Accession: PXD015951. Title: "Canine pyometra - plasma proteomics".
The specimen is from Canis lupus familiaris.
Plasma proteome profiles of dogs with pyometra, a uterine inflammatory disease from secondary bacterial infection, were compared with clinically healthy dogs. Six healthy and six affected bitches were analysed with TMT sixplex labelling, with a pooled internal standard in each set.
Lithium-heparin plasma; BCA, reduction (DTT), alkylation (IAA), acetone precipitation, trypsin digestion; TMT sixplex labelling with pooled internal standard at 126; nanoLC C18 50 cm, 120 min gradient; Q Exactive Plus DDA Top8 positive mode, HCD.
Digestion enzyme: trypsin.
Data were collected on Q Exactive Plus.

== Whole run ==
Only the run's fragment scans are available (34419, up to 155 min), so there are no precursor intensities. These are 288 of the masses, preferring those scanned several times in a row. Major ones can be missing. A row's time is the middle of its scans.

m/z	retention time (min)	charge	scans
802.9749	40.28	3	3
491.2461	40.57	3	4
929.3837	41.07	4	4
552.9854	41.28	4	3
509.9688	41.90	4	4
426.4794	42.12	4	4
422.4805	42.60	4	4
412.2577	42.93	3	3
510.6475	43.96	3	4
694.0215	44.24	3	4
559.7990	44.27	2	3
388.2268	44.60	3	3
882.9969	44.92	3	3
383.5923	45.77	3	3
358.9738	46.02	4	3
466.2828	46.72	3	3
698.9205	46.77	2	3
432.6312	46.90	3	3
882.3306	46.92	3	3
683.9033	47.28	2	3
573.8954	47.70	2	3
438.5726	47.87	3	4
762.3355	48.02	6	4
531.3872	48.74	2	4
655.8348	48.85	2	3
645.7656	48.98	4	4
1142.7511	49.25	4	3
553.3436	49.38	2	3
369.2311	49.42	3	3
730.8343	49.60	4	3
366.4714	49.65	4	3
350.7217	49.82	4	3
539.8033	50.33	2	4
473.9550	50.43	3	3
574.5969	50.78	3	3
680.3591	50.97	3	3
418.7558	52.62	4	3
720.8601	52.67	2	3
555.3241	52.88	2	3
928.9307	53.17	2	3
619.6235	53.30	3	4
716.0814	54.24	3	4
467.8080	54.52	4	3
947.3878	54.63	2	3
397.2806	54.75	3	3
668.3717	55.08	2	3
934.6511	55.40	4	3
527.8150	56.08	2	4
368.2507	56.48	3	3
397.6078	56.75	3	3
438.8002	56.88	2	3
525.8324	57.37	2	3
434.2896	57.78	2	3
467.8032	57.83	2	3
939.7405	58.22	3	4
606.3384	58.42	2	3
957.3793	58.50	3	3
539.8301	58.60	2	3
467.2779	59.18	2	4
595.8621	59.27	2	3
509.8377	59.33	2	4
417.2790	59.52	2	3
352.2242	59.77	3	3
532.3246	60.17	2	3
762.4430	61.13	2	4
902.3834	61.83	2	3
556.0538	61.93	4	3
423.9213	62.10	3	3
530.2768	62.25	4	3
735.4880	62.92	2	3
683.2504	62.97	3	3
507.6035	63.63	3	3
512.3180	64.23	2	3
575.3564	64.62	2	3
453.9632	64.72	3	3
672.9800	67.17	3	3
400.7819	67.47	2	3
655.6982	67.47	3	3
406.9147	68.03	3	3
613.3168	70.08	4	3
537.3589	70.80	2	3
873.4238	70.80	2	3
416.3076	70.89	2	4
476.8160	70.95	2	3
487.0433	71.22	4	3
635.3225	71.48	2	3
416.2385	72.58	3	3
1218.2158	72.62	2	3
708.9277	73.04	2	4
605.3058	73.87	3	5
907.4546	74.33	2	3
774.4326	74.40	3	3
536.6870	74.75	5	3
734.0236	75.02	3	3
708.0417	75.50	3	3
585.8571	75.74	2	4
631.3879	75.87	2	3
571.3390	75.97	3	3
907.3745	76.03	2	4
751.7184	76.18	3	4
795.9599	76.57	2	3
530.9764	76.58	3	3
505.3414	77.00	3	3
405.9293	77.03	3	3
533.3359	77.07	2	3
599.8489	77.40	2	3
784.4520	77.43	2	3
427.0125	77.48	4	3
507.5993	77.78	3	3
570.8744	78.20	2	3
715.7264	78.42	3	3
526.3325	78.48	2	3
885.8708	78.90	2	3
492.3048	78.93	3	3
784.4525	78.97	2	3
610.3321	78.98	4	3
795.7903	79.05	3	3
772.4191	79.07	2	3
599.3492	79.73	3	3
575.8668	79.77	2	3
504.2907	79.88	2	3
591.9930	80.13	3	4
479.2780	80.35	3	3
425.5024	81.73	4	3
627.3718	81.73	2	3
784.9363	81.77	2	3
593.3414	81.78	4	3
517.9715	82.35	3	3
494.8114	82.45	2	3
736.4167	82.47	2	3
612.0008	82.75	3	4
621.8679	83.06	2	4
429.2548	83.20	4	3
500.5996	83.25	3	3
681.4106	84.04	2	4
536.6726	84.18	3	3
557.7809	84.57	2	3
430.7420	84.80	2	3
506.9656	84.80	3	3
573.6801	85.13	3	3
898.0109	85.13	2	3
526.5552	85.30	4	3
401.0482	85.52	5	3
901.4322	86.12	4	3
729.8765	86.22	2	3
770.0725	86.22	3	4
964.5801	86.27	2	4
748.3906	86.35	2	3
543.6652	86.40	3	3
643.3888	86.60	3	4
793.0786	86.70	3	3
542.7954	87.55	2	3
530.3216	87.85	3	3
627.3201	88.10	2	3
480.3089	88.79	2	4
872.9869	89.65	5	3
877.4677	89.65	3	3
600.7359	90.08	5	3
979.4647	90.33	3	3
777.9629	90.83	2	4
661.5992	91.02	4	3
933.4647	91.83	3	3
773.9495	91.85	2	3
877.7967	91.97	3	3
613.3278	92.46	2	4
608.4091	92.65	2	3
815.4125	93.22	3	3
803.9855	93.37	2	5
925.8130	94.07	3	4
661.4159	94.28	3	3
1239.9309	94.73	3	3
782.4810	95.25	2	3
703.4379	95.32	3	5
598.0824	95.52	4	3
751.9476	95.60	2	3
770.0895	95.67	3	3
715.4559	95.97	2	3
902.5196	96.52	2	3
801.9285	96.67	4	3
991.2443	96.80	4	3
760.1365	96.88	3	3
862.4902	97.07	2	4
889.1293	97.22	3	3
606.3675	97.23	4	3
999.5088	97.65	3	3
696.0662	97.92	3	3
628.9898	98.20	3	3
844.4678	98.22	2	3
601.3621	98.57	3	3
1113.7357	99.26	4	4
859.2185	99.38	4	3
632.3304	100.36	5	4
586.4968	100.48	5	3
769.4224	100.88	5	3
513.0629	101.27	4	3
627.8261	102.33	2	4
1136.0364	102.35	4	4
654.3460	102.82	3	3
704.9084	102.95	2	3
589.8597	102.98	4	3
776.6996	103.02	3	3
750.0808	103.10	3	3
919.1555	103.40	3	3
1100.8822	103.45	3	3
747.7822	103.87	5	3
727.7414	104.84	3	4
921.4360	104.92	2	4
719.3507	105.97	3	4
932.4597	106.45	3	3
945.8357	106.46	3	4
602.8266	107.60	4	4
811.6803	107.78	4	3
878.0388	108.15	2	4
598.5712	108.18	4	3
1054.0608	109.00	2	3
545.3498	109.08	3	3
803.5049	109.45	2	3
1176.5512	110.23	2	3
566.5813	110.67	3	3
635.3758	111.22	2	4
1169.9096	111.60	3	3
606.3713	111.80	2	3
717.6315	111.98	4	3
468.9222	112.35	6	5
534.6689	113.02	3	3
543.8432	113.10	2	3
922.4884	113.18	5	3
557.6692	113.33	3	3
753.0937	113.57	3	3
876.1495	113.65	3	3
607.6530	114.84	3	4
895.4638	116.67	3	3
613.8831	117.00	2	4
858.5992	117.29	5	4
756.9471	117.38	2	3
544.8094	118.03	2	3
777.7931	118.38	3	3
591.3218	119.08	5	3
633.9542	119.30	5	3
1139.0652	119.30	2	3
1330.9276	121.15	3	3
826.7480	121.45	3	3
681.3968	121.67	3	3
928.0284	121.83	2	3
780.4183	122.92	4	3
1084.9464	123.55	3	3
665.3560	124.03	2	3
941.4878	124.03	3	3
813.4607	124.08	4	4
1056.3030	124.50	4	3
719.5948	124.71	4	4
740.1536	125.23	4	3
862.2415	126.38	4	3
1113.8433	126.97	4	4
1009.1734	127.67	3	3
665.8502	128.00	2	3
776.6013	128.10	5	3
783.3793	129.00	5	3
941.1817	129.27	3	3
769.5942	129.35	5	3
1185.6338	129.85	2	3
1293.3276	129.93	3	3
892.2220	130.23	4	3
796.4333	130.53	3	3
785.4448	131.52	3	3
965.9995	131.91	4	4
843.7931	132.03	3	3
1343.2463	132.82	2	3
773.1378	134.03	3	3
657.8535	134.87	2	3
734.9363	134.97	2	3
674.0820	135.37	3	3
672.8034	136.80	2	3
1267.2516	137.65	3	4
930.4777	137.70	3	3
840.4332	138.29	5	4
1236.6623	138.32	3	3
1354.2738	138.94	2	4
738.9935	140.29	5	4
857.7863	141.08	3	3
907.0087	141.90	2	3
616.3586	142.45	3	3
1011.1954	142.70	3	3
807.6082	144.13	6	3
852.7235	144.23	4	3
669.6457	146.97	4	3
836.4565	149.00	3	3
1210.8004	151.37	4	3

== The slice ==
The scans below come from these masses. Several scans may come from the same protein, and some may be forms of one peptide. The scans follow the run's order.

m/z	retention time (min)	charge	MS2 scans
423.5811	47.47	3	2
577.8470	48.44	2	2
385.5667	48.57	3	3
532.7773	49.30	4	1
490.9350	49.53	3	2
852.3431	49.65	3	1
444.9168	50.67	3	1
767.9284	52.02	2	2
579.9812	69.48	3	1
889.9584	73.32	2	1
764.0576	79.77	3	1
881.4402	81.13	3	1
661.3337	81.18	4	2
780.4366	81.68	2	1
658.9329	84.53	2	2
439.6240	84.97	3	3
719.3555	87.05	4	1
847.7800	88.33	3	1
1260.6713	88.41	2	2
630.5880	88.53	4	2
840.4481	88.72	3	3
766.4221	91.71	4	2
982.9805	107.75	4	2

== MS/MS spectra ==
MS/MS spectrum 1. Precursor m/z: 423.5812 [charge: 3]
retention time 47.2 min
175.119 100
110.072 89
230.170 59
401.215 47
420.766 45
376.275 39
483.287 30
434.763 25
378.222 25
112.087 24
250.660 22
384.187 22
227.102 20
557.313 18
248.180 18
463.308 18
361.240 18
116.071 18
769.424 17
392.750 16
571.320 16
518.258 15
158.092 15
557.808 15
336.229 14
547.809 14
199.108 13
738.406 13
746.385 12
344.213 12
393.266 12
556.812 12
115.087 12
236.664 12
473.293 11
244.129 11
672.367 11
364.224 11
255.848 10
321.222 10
Assignments: 175.119: y1 +R, 401.215: y3 +PE, 571.320: y5 +GI, 672.367: y6 +T, 769.424: y7 +P, 344.213: b1 +(+229.16)-N, 250.660: b2^2+ +R, 378.222: b5^2+ +PTG, 434.763: b6^2+ +I, 483.287: b7^2+ +P, 547.809: b8^2+ +E, 158.092: y1-NH3, 384.187: y3-NH3, 738.406: b5-NH3, 112.087: imm(R-NH3), 230.170: tag ion
Rank 1: (+229.16)-NRPTGIPER [99%]

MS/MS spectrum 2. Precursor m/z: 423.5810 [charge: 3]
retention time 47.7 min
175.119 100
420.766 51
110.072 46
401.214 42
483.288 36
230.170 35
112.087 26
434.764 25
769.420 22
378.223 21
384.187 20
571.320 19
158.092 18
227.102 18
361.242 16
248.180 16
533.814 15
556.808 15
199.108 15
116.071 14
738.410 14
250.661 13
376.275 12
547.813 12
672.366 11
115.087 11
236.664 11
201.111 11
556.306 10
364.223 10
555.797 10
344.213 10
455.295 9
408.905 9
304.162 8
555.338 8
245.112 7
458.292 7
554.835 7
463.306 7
Same precursor as scan 1. Recurring here: scan 1's b6^2+, b7^2+, b8^2+, y1, y3, y5, y6 and y7.
Assignments: 175.119: y1 +R, 304.162: y2 +E, 401.214: y3 +P, 201.111: y3^2+, 571.320: y5 +GI, 672.366: y6 +T, 769.420: y7 +P, 344.213: b1 +(+229.16)-N, 250.661: b2^2+ +R, 378.223: b5^2+ +PTG, 434.764: b6^2+ +I, 483.288: b7^2+ +P, 547.813: b8^2+ +E, 158.092: y1-NH3, 384.187: y3-NH3, 738.410: b5-NH3, 199.108: int PT, 227.102: int PE, 112.087: imm(R-NH3), 230.170: tag ion
Rank 1: (+229.16)-NRPTGIPER [99%]

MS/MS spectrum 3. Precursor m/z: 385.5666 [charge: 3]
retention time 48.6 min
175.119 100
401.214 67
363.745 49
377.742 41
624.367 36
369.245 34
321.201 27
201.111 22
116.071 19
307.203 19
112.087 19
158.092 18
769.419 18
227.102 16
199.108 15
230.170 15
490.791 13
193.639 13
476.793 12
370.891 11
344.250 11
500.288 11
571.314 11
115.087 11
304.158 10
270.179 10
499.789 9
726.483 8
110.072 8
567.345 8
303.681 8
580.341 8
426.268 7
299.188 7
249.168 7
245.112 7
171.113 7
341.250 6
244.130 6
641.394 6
Relative to scan 2, this peptide measures about 114.04 Da lighter. Recurring here: scan 2's y1, y2, y3, y3^2+, y5 and y7. Shifted by that mass, divided by the ion's charge: that scan's b2^2+ to 193.639 (b1^2+ here), b5^2+ to 321.201 (b4^2+ here), b6^2+ to 377.742 (b5^2+ here), b7^2+ to 426.268 (b6^2+ here), b8^2+ to 490.791 (b7^2+ here).
Assignments: 175.119: y1 +R, 304.158: y2 +E, 401.214: y3 +P, 201.111: y3^2+, 571.314: y5 +GI, 769.419: y7 +PT, 193.639: b1^2+ +(+229.16)-R, 641.394: b4 +PTG, 321.201: b4^2+, 377.742: b5^2+ +I, 426.268: b6^2+ +P, 490.791: b7^2+ +E, 158.092: y1-NH3, 567.345: b3-NH3, 624.367: b4-NH3, 171.113: int GI, 199.108: int PT, 227.102: int PE, 112.087: imm(R-NH3), 230.170: tag ion
Rank 1: (+229.16)-RPTGIPER [99%]

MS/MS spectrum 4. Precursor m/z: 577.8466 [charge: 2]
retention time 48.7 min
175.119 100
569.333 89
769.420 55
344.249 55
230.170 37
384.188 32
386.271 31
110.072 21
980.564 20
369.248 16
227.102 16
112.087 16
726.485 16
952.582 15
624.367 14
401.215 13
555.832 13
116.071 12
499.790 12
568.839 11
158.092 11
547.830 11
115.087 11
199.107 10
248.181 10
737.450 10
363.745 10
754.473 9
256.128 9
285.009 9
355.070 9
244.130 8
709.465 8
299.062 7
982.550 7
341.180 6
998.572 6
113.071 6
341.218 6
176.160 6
Assignments: none
Rank 1: no reliable match

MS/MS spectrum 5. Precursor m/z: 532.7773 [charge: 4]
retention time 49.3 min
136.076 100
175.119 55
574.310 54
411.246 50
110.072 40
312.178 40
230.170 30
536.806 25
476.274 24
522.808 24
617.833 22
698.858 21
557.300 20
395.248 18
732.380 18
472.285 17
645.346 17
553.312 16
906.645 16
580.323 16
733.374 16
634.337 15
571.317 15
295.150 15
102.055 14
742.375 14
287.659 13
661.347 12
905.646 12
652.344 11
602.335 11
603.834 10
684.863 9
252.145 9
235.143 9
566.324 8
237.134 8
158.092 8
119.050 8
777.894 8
Assignments: none
Rank 1: not identified

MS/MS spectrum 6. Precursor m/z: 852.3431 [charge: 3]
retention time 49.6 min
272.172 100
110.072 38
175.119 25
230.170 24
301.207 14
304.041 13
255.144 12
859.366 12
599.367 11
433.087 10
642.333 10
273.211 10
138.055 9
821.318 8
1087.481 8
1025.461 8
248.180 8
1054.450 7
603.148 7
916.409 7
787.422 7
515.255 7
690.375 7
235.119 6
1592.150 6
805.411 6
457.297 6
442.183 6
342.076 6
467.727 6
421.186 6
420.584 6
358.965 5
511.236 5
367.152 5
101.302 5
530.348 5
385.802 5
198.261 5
Assignments: none
Rank 1: unassigned

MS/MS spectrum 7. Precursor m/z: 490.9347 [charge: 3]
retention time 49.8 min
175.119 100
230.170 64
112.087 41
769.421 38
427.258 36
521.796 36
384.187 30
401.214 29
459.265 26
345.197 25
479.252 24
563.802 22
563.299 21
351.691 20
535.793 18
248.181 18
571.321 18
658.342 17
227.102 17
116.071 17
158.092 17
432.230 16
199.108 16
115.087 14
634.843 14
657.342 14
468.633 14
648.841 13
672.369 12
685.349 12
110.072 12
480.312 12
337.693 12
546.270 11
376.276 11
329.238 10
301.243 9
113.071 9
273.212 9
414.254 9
Against scan 1, this peptide measures about 202.06 Da heavier. Recurring here: that scan's y1, y3, y5, y6 and y7. Shifted by that mass, divided by the ion's charge: scan 1's b1 to 546.270 (b3 here), b2^2+ to 351.691 (b4^2+ here), b5^2+ to 479.252 (b7^2+ here), b6^2+ to 535.793 (b8^2+ here), b8^2+ to 648.841 (b10^2+ here).
Assignments: 175.119: y1 +R, 401.214: y3 +PE, 571.321: y5 +GI, 672.369: y6 +T, 769.421: y7 +P, 563.802: y10^2+ +SNR, 345.197: b1 +(+229.16)-D, 432.230: b2 +S, 546.270: b3 +N, 351.691: b4^2+ +R, 479.252: b7^2+ +PTG, 535.793: b8^2+ +I, 648.841: b10^2+ +PE, 158.092: y1-NH3, 384.187: y3-NH3, 685.349: b4-NH3, 199.108: int PT, 227.102: int PE, 112.087: imm(R-NH3), 230.170: tag ion
Rank 1: (+229.16)-DSNRPTGIPER [99%]

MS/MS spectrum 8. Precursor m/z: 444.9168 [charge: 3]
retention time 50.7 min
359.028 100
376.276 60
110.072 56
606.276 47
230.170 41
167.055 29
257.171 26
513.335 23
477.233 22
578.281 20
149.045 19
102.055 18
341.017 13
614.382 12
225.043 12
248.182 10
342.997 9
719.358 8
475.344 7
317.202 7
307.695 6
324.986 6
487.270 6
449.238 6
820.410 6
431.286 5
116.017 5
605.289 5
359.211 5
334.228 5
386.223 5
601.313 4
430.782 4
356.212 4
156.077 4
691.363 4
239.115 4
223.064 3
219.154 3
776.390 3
Assignments: 376.276: y1 +K(+229.16), 513.335: y2 +H, 257.171: y2^2+, 614.382: y3 +T, 307.695: y3^2+, 317.202: b1 +(+229.16)-S, 477.233: b2 +C(+57.02), 606.276: b3 +E, 719.358: b4 +I, 820.410: b5 +T, 449.238: a2, 578.281: a3, 691.363: a4, 239.115: int TH, 102.055: imm(E), 110.072: imm(H), 230.170: tag ion
Rank 1: (+229.16)-SC(+57.02)EITHK(+229.16) [99%]

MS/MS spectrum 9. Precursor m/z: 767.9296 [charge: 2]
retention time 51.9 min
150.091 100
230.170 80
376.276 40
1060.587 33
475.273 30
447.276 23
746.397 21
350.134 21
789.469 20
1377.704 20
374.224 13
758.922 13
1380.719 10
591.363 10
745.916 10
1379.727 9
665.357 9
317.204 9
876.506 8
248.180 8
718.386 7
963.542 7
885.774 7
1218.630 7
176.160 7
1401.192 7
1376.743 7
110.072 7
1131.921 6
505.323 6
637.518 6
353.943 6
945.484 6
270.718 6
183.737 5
Assignments: 376.276: y1 +K(+229.16), 591.363: y3 +SQ, 789.469: y5 +PT, 876.506: y6 +S, 963.542: y7 +S, 1060.587: y8 +P, 317.204: b1 +(+229.16)-S, 374.224: b2 +G, 475.273: b3 +T, 746.397: b6 +PSS, 447.276: a3, 758.922: precursor-H2O^2+, 230.170: tag ion
Rank 1: (+229.16)-SGTPSSPTSQK(+229.16) [99%]

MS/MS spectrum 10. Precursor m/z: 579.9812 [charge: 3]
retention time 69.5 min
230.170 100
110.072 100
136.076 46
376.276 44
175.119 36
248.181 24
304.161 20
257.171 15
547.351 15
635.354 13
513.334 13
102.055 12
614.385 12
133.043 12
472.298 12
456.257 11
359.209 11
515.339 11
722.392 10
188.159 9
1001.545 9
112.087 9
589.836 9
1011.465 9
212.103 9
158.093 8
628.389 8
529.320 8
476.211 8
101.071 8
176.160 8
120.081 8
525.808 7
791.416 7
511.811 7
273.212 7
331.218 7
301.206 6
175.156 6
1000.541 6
Against scan 8, this peptide measures about 405.19 Da heavier. Shared peaks include scan 8's y1, y2, y2^2+ and y3. Moved by the same mass: that scan's b1 to 722.392 (b4 here), b3 to 1011.465 (b6 here).
Assignments: 376.276: y1 +K(+229.16), 513.334: y2 +H, 257.171: y2^2+, 614.385: y3 +T, 359.209: b1 +(+229.16)-E, 472.298: b2 +L, 635.354: b3 +Y, 722.392: b4 +S, 1011.465: b6 +C(+57.02)E, 331.218: a1, 102.055: imm(E), 110.072: imm(H), 133.043: imm(C(cam)), 136.076: imm(Y), 230.170: tag ion
Rank 1: (+229.16)-ELYSC(+57.02)EITHK(+229.16) [99%]

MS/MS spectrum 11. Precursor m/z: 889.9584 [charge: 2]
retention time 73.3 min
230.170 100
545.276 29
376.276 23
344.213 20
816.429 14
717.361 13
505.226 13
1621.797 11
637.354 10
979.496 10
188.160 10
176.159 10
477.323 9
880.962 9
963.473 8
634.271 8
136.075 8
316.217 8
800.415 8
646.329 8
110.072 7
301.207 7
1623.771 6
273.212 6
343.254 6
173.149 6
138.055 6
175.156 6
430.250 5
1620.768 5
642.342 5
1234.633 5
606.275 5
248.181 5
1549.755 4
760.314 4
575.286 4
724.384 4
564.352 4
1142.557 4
Assignments: 376.276: y1 +K(+229.16), 1234.633: y8, 301.207: b1 +(+229.16)-A, 430.250: b2 +E, 545.276: b3 +D, 646.329: b4 +T, 273.212: a1, 136.075: imm(Y), 230.170: tag ion
Rank 1: (+229.16)-AEDTTVYYC(+57.02)AK(+229.16) [75%]

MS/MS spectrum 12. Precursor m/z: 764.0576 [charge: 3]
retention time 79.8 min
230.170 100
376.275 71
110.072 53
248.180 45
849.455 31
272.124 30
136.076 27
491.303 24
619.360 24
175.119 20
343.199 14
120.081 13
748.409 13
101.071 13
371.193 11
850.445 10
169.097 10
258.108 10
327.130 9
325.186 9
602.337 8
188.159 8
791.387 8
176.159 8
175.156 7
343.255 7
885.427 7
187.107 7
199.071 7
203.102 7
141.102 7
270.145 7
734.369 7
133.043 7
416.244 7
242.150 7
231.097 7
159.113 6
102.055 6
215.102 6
Assignments: 376.275: y1 +K(+229.16), 491.303: y2 +D, 619.360: y3 +Q, 748.409: y4 +E, 849.455: y5 +T, 215.102: b2 +VD, 272.124: b3 +G, 371.193: b4 +V, 885.427: b9, 602.337: y3-NH3, 187.107: a2, 343.199: a4, 101.071: imm(Q), 102.055: imm(E), 230.170: tag ion
Rank 1: VDGVIQDTGIQESVTEQDK(+229.16) [99%]

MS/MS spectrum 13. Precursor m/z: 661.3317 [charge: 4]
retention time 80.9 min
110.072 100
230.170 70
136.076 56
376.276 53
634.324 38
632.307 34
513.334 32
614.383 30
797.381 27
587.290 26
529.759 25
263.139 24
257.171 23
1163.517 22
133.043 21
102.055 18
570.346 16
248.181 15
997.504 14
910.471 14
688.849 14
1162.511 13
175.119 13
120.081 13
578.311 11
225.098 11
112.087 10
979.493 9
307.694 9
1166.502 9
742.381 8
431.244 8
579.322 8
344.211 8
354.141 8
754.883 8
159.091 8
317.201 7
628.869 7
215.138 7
Relative to scan 10, this peptide measures about 904.38 Da heavier. Recurring here: that scan's y1, y2, y2^2+ and y3.
Assignments: 376.276: y1 +K(+229.16), 513.334: y2 +H, 257.171: y2^2+, 614.383: y3 +T, 307.694: y3^2+, 754.883: y10^2+, 317.201: b1 +(+229.16)-S, 634.324: b4 +STE, 797.381: b5 +Y, 910.471: b6 +L, 997.504: b7 +S, 632.307: b9^2+ +HE, 688.849: b10^2+ +L, 979.493: b7-H2O, 215.138: int IT, 225.098: int SH, 354.141: int SHE, 102.055: imm(E), 110.072: imm(H), 133.043: imm(C(cam)), 136.076: imm(Y), 230.170: tag ion
Rank 1: (+229.16)-SSTEYLSHELYSC(+57.02)EITHK(+229.16) [90%]

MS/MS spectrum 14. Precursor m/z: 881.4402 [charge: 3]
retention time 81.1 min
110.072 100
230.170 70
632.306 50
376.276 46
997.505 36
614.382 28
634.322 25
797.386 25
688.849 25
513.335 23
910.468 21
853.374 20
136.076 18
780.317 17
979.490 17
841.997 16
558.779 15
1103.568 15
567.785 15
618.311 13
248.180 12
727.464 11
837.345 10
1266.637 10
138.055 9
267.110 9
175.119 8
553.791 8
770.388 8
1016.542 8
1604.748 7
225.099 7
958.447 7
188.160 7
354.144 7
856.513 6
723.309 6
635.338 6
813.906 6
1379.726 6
The same neutral mass as scan 13, in a different charge state and at about the same time. Shared peaks include that scan's b5, b6, b7, b9^2+, b10^2+, y1, y2 and y3.
Assignments: 376.276: y1 +K(+229.16), 513.335: y2 +H, 614.382: y3 +T, 727.464: y4 +I, 856.513: y5 +E, 1016.542: y6 +C(+57.02), 1103.568: y7 +S, 1266.637: y8 +Y, 1379.726: y9 +L, 634.322: b4, 797.386: b5 +Y, 910.468: b6 +L, 997.505: b7 +S, 567.785: b8^2+ +H, 632.306: b9^2+ +E, 688.849: b10^2+ +L, 770.388: b11^2+ +Y, 813.906: b12^2+ +S, 958.447: b14^2+ +C(+57.02)E, 979.490: b7-H2O, 558.779: b8-H2O^2+, 225.099: int SH, 267.110: int HE, 354.144: int SHE, 110.072: imm(H), 136.076: imm(Y), 230.170: tag ion
Rank 1: (+229.16)-SSTEYLSHELYSC(+57.02)EITHK(+229.16) [90%]

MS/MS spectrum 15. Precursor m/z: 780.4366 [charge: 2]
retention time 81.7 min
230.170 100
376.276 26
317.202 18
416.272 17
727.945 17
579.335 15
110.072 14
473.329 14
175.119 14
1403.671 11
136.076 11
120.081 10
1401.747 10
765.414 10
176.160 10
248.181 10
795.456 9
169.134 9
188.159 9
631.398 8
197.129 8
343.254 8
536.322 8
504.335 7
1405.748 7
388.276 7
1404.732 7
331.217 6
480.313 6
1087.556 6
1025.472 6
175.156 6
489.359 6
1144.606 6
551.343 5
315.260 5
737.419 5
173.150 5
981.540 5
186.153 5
Assignments: 376.276: y1 +K(+229.16), 504.335: y2 +Q, 795.456: y4 +YQ, 981.540: y5 +W, 1144.606: y6 +Y, 317.202: b1 +(+229.16)-S, 416.272: b2 +V, 579.335: b3 +Y, 765.414: b4 +W, 388.276: a2, 551.343: a3, 737.419: a4, 136.076: imm(Y), 230.170: tag ion
Rank 1: (+229.16)-SVYWYQQK(+229.16) [99%]

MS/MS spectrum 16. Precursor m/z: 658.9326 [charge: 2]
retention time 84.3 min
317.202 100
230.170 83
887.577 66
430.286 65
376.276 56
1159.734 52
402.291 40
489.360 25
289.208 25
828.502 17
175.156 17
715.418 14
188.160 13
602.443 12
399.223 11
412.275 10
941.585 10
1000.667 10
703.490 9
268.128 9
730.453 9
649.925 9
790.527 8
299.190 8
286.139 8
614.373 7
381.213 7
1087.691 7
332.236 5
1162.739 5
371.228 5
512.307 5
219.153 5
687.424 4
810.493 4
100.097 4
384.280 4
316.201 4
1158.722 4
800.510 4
Assignments: 376.276: y1 +K(+229.16), 489.360: y2 +I, 602.443: y3 +L, 703.490: y4 +T, 790.527: y5 +S, 887.577: y6 +P, 1000.667: y7 +L, 317.202: b1 +(+229.16)-S, 430.286: b2 +L, 614.373: b4 +PS, 715.418: b5 +T, 828.502: b6 +L, 941.585: b7 +I, 412.275: b2-H2O, 810.493: b6-H2O, 289.208: a1, 402.291: a2, 687.424: a5, 800.510: a6, 649.925: precursor-H2O^2+, 268.128: int PST-H2O, 286.139: int PST, 399.223: int LPST, 512.307: int PSTLI, 230.170: tag ion
Rank 1: (+229.16)-SLPSTLIK(+229.16) [99%]

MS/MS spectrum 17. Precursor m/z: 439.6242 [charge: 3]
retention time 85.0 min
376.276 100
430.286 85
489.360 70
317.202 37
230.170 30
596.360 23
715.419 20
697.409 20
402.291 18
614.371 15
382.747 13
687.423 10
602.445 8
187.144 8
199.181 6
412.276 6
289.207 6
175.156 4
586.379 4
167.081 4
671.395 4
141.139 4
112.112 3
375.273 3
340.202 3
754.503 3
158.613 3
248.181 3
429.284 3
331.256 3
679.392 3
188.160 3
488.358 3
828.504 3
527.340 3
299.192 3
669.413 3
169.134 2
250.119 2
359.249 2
Same neutral mass as scan 16, at another charge. Recurring here: scan 16's b1, b2, b4, b5, b6, y1, y2 and y3.
Assignments: 376.276: y1 +K(+229.16), 489.360: y2 +I, 602.445: y3 +L, 317.202: b1 +(+229.16)-S, 430.286: b2 +L, 527.340: b3 +P, 614.371: b4 +S, 715.419: b5 +T, 828.504: b6 +L, 359.249: y1-NH3, 412.276: b2-H2O, 596.360: b4-H2O, 697.409: b5-H2O, 289.207: a1, 402.291: a2, 586.379: a4, 687.423: a5, 230.170: tag ion
Rank 1: (+229.16)-SLPSTLIK(+229.16) [99%]

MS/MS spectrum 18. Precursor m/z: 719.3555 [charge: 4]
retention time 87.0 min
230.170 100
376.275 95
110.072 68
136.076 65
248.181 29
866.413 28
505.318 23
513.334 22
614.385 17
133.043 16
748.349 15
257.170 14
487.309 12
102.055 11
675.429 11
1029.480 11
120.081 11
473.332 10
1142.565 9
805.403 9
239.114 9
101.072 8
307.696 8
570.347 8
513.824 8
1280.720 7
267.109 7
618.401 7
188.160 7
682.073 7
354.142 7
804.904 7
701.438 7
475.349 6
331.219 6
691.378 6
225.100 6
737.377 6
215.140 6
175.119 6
Against scan 14, the neutral mass is about 232.09 Da heavier. Recurring here: that scan's y1, y2 and y3. Shifted by that mass, divided by the ion's charge: that scan's b4 to 866.413 (b6 here), b5 to 1029.480 (b7 here), b6 to 1142.565 (b8 here), b9^2+ to 748.349 (b11^2+ here), b10^2+ to 804.904 (b12^2+ here).
Assignments: 376.275: y1 +K(+229.16), 513.334: y2 +H, 257.170: y2^2+, 614.385: y3 +T, 307.696: y3^2+, 331.219: b1 +(+229.16)-T, 737.377: b5, 866.413: b6 +E, 1029.480: b7 +Y, 1142.565: b8 +L, 748.349: b11^2+ +SHE, 804.904: b12^2+ +L, 215.140: int IT, 225.100: int SH, 239.114: int TH, 267.109: int HE, 354.142: int SHE, 102.055: imm(E), 110.072: imm(H), 133.043: imm(C(cam)), 136.076: imm(Y), 230.170: tag ion, 805.403: b12^2+ iso1
Rank 1: (+229.16)-TMSSTEYLSHELYSC(+57.02)EITHK(+229.16) [99%]

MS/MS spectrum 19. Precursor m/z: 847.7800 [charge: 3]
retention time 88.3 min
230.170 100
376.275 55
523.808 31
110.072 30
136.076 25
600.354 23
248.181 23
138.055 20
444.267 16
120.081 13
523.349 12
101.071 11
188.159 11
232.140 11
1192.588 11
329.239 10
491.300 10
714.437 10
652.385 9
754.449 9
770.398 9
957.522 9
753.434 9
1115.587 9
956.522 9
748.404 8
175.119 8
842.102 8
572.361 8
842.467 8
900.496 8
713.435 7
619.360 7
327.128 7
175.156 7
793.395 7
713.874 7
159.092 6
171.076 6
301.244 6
Relative to scan 12, this peptide measures about 251.17 Da heavier. The peaks in common include scan 12's y1, y2, y3 and y4.
Assignments: 376.275: y1 +K(+229.16), 491.300: y2 +D, 619.360: y3 +Q, 748.404: y4 +E, 793.395: y12^2+, 329.239: b1 +(+229.16)-V, 444.267: b2 +D, 600.354: b4 +GV, 713.435: b5 +I, 956.522: b7 +QD, 301.244: a1, 572.361: a4, 842.102: precursor-NH3^3+, 101.071: imm(Q), 230.170: tag ion, 957.522: b7 iso1
Rank 1: (+229.16)-VDGVIQDTGIQESVTEQDK(+229.16), carrying a sodium ion in place of a proton (+21.982 Da) at an undetermined site [90%]

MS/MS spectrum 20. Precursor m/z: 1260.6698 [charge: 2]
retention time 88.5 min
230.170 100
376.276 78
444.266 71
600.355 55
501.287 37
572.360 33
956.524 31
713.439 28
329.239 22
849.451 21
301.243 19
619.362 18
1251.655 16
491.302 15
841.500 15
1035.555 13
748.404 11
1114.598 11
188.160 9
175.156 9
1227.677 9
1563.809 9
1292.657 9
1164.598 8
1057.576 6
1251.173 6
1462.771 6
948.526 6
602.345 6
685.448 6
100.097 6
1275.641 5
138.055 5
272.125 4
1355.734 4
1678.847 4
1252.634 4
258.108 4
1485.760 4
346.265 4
Assignments: 376.276: y1 +K(+229.16), 491.302: y2 +D, 619.362: y3 +Q, 748.404: y4 +E, 849.451: y5 +T, 948.526: y6 +V, 1035.555: y7 +S, 1164.598: y8 +E, 1292.657: y9 +Q, 1462.771: y11 +GI, 1563.809: y12 +T, 1678.847: y13 +D, 329.239: b1 +(+229.16)-V, 444.266: b2 +D, 501.287: b3 +G, 600.355: b4 +V, 713.439: b5 +I, 841.500: b6 +Q, 956.524: b7 +D, 1057.576: b8 +T, 1114.598: b9 +G, 1227.677: b10 +I, 1355.734: b11 +Q, 301.243: a1, 572.360: a4, 685.448: a5, 1251.173: precursor-H2O^2+, 1251.655: precursor-NH3^2+, 258.108: int QE, 272.125: int DGV, 230.170: tag ion
Rank 1: (+229.16)-VDGVIQDTGIQESVTEQDK(+229.16) via the M+1 peak [99%]

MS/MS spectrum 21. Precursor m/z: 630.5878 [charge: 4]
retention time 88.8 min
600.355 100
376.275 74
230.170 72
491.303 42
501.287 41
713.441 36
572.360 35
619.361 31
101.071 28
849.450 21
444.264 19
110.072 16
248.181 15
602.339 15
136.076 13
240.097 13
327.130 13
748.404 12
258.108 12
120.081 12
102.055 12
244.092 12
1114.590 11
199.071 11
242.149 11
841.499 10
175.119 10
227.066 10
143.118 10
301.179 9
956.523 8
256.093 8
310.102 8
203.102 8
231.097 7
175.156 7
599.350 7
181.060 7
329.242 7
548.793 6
Compared with scan 12, the neutral mass is about 229.17 Da heavier. The peaks in common include that scan's y1, y2, y3, y4 and y5. Moved by the same mass: scan 12's b2 to 444.264, b3 to 501.287, b4 to 600.355, b9 to 1114.590.
Assignments: 376.275: y1 +K(+229.16), 491.303: y2 +D, 619.361: y3 +Q, 748.404: y4 +E, 849.450: y5 +T, 329.242: b1 +(+229.16)-V, 444.264: b2 +D, 501.287: b3 +G, 600.355: b4 +V, 713.441: b5 +I, 841.499: b6 +Q, 956.523: b7 +D, 1114.590: b9 +TG, 602.339: y3-NH3, 301.179: y3-H2O^2+, 572.360: a4, 203.102: int TE-CO, 231.097: int TE, 240.097: int QE-H2O, 242.149: int IQ, 244.092: int QD, 258.108: int QE, 101.071: imm(Q), 102.055: imm(E), 230.170: tag ion
Rank 1: (+229.16)-VDGVIQDTGIQESVTEQDK(+229.16) [99%]

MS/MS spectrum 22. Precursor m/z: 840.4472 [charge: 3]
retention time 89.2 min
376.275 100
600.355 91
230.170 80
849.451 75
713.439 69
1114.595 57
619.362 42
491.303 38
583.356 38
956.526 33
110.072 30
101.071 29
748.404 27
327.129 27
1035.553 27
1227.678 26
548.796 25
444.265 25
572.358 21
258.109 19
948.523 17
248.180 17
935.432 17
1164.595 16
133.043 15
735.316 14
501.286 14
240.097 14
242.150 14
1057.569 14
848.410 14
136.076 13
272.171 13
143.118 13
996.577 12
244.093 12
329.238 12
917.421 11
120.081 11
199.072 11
The same neutral mass as scan 21, in a different charge state and at about the same time. Recurring here: scan 21's b5, b7, b9, y1, y2, y3, y4 and y5.
Assignments: 376.275: y1 +K(+229.16), 491.303: y2 +D, 619.362: y3 +Q, 748.404: y4 +E, 849.451: y5 +T, 948.523: y6 +V, 1035.553: y7 +S, 1164.595: y8 +E, 329.238: b1 +(+229.16)-V, 444.265: b2 +D, 501.286: b3 +G, 600.355: b4 +V, 713.439: b5 +I, 956.526: b7 +QD, 1057.569: b8 +T, 1114.595: b9 +G, 1227.678: b10 +I, 572.358: a4, 240.097: int QE-H2O, 242.150: int IQ, 244.093: int QD, 258.109: int QE, 101.071: imm(Q), 230.170: tag ion
Rank 1: (+229.16)-VDGVIQDTGIQESVTEQDK(+229.16) [99%]

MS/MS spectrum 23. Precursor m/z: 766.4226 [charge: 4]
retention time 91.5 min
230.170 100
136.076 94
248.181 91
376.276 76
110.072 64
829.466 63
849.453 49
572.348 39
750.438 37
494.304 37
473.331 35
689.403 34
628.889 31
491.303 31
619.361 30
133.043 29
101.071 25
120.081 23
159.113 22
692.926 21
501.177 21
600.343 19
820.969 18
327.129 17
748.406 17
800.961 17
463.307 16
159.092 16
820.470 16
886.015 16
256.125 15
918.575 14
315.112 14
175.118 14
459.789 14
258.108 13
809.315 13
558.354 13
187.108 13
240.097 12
Against scan 21, the neutral mass is about 543.34 Da heavier. Shared peaks include that scan's y1, y2, y3, y4 and y5.
Assignments: 376.276: y1 +K(+229.16), 491.303: y2 +D, 619.361: y3 +Q, 748.406: y4 +E, 849.453: y5 +T, 494.304: b4^2+, 572.348: b6^2+ +GV, 628.889: b7^2+ +I, 692.926: b8^2+ +Q, 750.438: b9^2+ +D, 800.961: b10^2+ +T, 829.466: b11^2+ +G, 886.015: b12^2+ +I, 820.470: b11-H2O^2+, 820.969: b11-NH3^2+, 159.113: int SV-CO, 187.108: int SV, 240.097: int QE-H2O, 258.108: int QE, 101.071: imm(Q), 159.092: imm(W), 230.170: tag ion
Rank 1: (+229.16)-WK(+229.16)VDGVIQDTGIQESVTEQDK(+229.16) [99%]

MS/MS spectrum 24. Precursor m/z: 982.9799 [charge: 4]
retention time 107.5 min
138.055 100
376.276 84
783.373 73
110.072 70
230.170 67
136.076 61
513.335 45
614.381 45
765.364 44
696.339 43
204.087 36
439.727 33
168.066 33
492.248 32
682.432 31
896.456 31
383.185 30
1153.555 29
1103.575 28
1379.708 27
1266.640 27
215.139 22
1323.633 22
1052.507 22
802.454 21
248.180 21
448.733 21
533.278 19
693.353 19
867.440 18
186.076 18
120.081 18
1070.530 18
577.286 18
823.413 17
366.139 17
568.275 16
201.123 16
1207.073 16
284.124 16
Against scan 18, the neutral mass is about 1054.50 Da heavier. The peaks in common include that scan's y1, y2 and y3.
Assignments: 376.276: y1 +K(+229.16), 513.335: y2 +H, 614.381: y3 +T, 1103.575: y7, 1266.640: y8 +Y, 1379.708: y9 +L, 823.413: y11^2+ +HE, 1207.073: y18^2+, 533.278: b3 +(+229.16)-DST, 696.339: b4 +Y, 783.373: b5 +S, 896.456: b6 +L, 1070.530: b8 +SS, 765.364: b5-H2O, 1052.507: b8-H2O, 1153.555: b9-H2O, 201.123: int SL, 215.139: int TL, 110.072: imm(H), 136.076: imm(Y), 230.170: tag ion
Rank 1: (+229.16)-DSTYSLSSTLTMSSTEYLSHELYSC(+57.02)EITHK(+229.16) [90%]

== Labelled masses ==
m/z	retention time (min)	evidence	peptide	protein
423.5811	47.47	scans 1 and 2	(+229.16)-NRPTGIPER	Ig-like domain-containing protein (A0A8I3QNK6)
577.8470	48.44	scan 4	not assigned	-
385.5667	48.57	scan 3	(+229.16)-RPTGIPER	Ig-like domain-containing protein (A0A8I3QNK6)
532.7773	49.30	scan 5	not assigned	-
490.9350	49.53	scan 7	(+229.16)-DSNRPTGIPER	Ig-like domain-containing protein (A0A8I3QNK6)
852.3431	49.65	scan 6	not assigned	-
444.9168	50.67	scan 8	(+229.16)-SC(+57.02)EITHK(+229.16)	Ig-like domain-containing protein (A0A8I3NNP1)
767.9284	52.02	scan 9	(+229.16)-SGTPSSPTSQK(+229.16)	KLKB1
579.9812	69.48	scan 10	(+229.16)-ELYSC(+57.02)EITHK(+229.16)	Ig-like domain-containing protein (A0A8I3NNP1)
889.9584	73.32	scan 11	(+229.16)-AEDTTVYYC(+57.02)AK(+229.16) (uncertain)	-
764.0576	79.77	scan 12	VDGVIQDTGIQESVTEQDK(+229.16)	Ig-like domain-containing protein (A0A8I3NNP1)
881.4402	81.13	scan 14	(+229.16)-SSTEYLSHELYSC(+57.02)EITHK(+229.16)	Ig-like domain-containing protein (A0A8I3NNP1)
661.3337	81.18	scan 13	(+229.16)-SSTEYLSHELYSC(+57.02)EITHK(+229.16)	Ig-like domain-containing protein (A0A8I3NNP1)
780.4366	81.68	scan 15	(+229.16)-SVYWYQQK(+229.16)	Ig-like domain-containing protein (A0A8I3QNK6)
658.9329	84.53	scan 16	(+229.16)-SLPSTLIK(+229.16)	Ig-like domain-containing protein (A0A8I3NNP1)
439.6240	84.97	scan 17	(+229.16)-SLPSTLIK(+229.16)	Ig-like domain-containing protein (A0A8I3NNP1)
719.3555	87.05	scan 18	(+229.16)-TMSSTEYLSHELYSC(+57.02)EITHK(+229.16)	Ig-like domain-containing protein (A0A8I3NNP1)
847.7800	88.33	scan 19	(+229.16)-VDGVIQDTGIQESVTEQDK(+229.16) with a sodium ion in place of a proton (+21.982 Da); the site is not settled	Ig-like domain-containing protein (A0A8I3NNP1)
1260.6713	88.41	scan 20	(+229.16)-VDGVIQDTGIQESVTEQDK(+229.16) via the M+1 peak	Ig-like domain-containing protein (A0A8I3NNP1)
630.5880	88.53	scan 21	(+229.16)-VDGVIQDTGIQESVTEQDK(+229.16)	Ig-like domain-containing protein (A0A8I3NNP1)
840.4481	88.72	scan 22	(+229.16)-VDGVIQDTGIQESVTEQDK(+229.16)	Ig-like domain-containing protein (A0A8I3NNP1)
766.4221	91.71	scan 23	(+229.16)-WK(+229.16)VDGVIQDTGIQESVTEQDK(+229.16)	Ig-like domain-containing protein (A0A8I3NNP1)
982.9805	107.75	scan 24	(+229.16)-DSTYSLSSTLTMSSTEYLSHELYSC(+57.02)EITHK(+229.16)	Ig-like domain-containing protein (A0A8I3NNP1)

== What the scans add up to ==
- Scans 1, 2, 3, 7 and 15: 4 peptides of Ig-like domain-containing protein (A0A8I3QNK6). These scans cover residues 50-57 and 69-79 of its 239 residues.
- Scans 8, 10, 12, 13, 14, 16, 17, 18, 19, 20, 21, 22, 23 and 24: 8 peptides of Ig-like domain-containing protein (A0A8I3NNP1). These scans cover residues 155-213 of its 224 residues.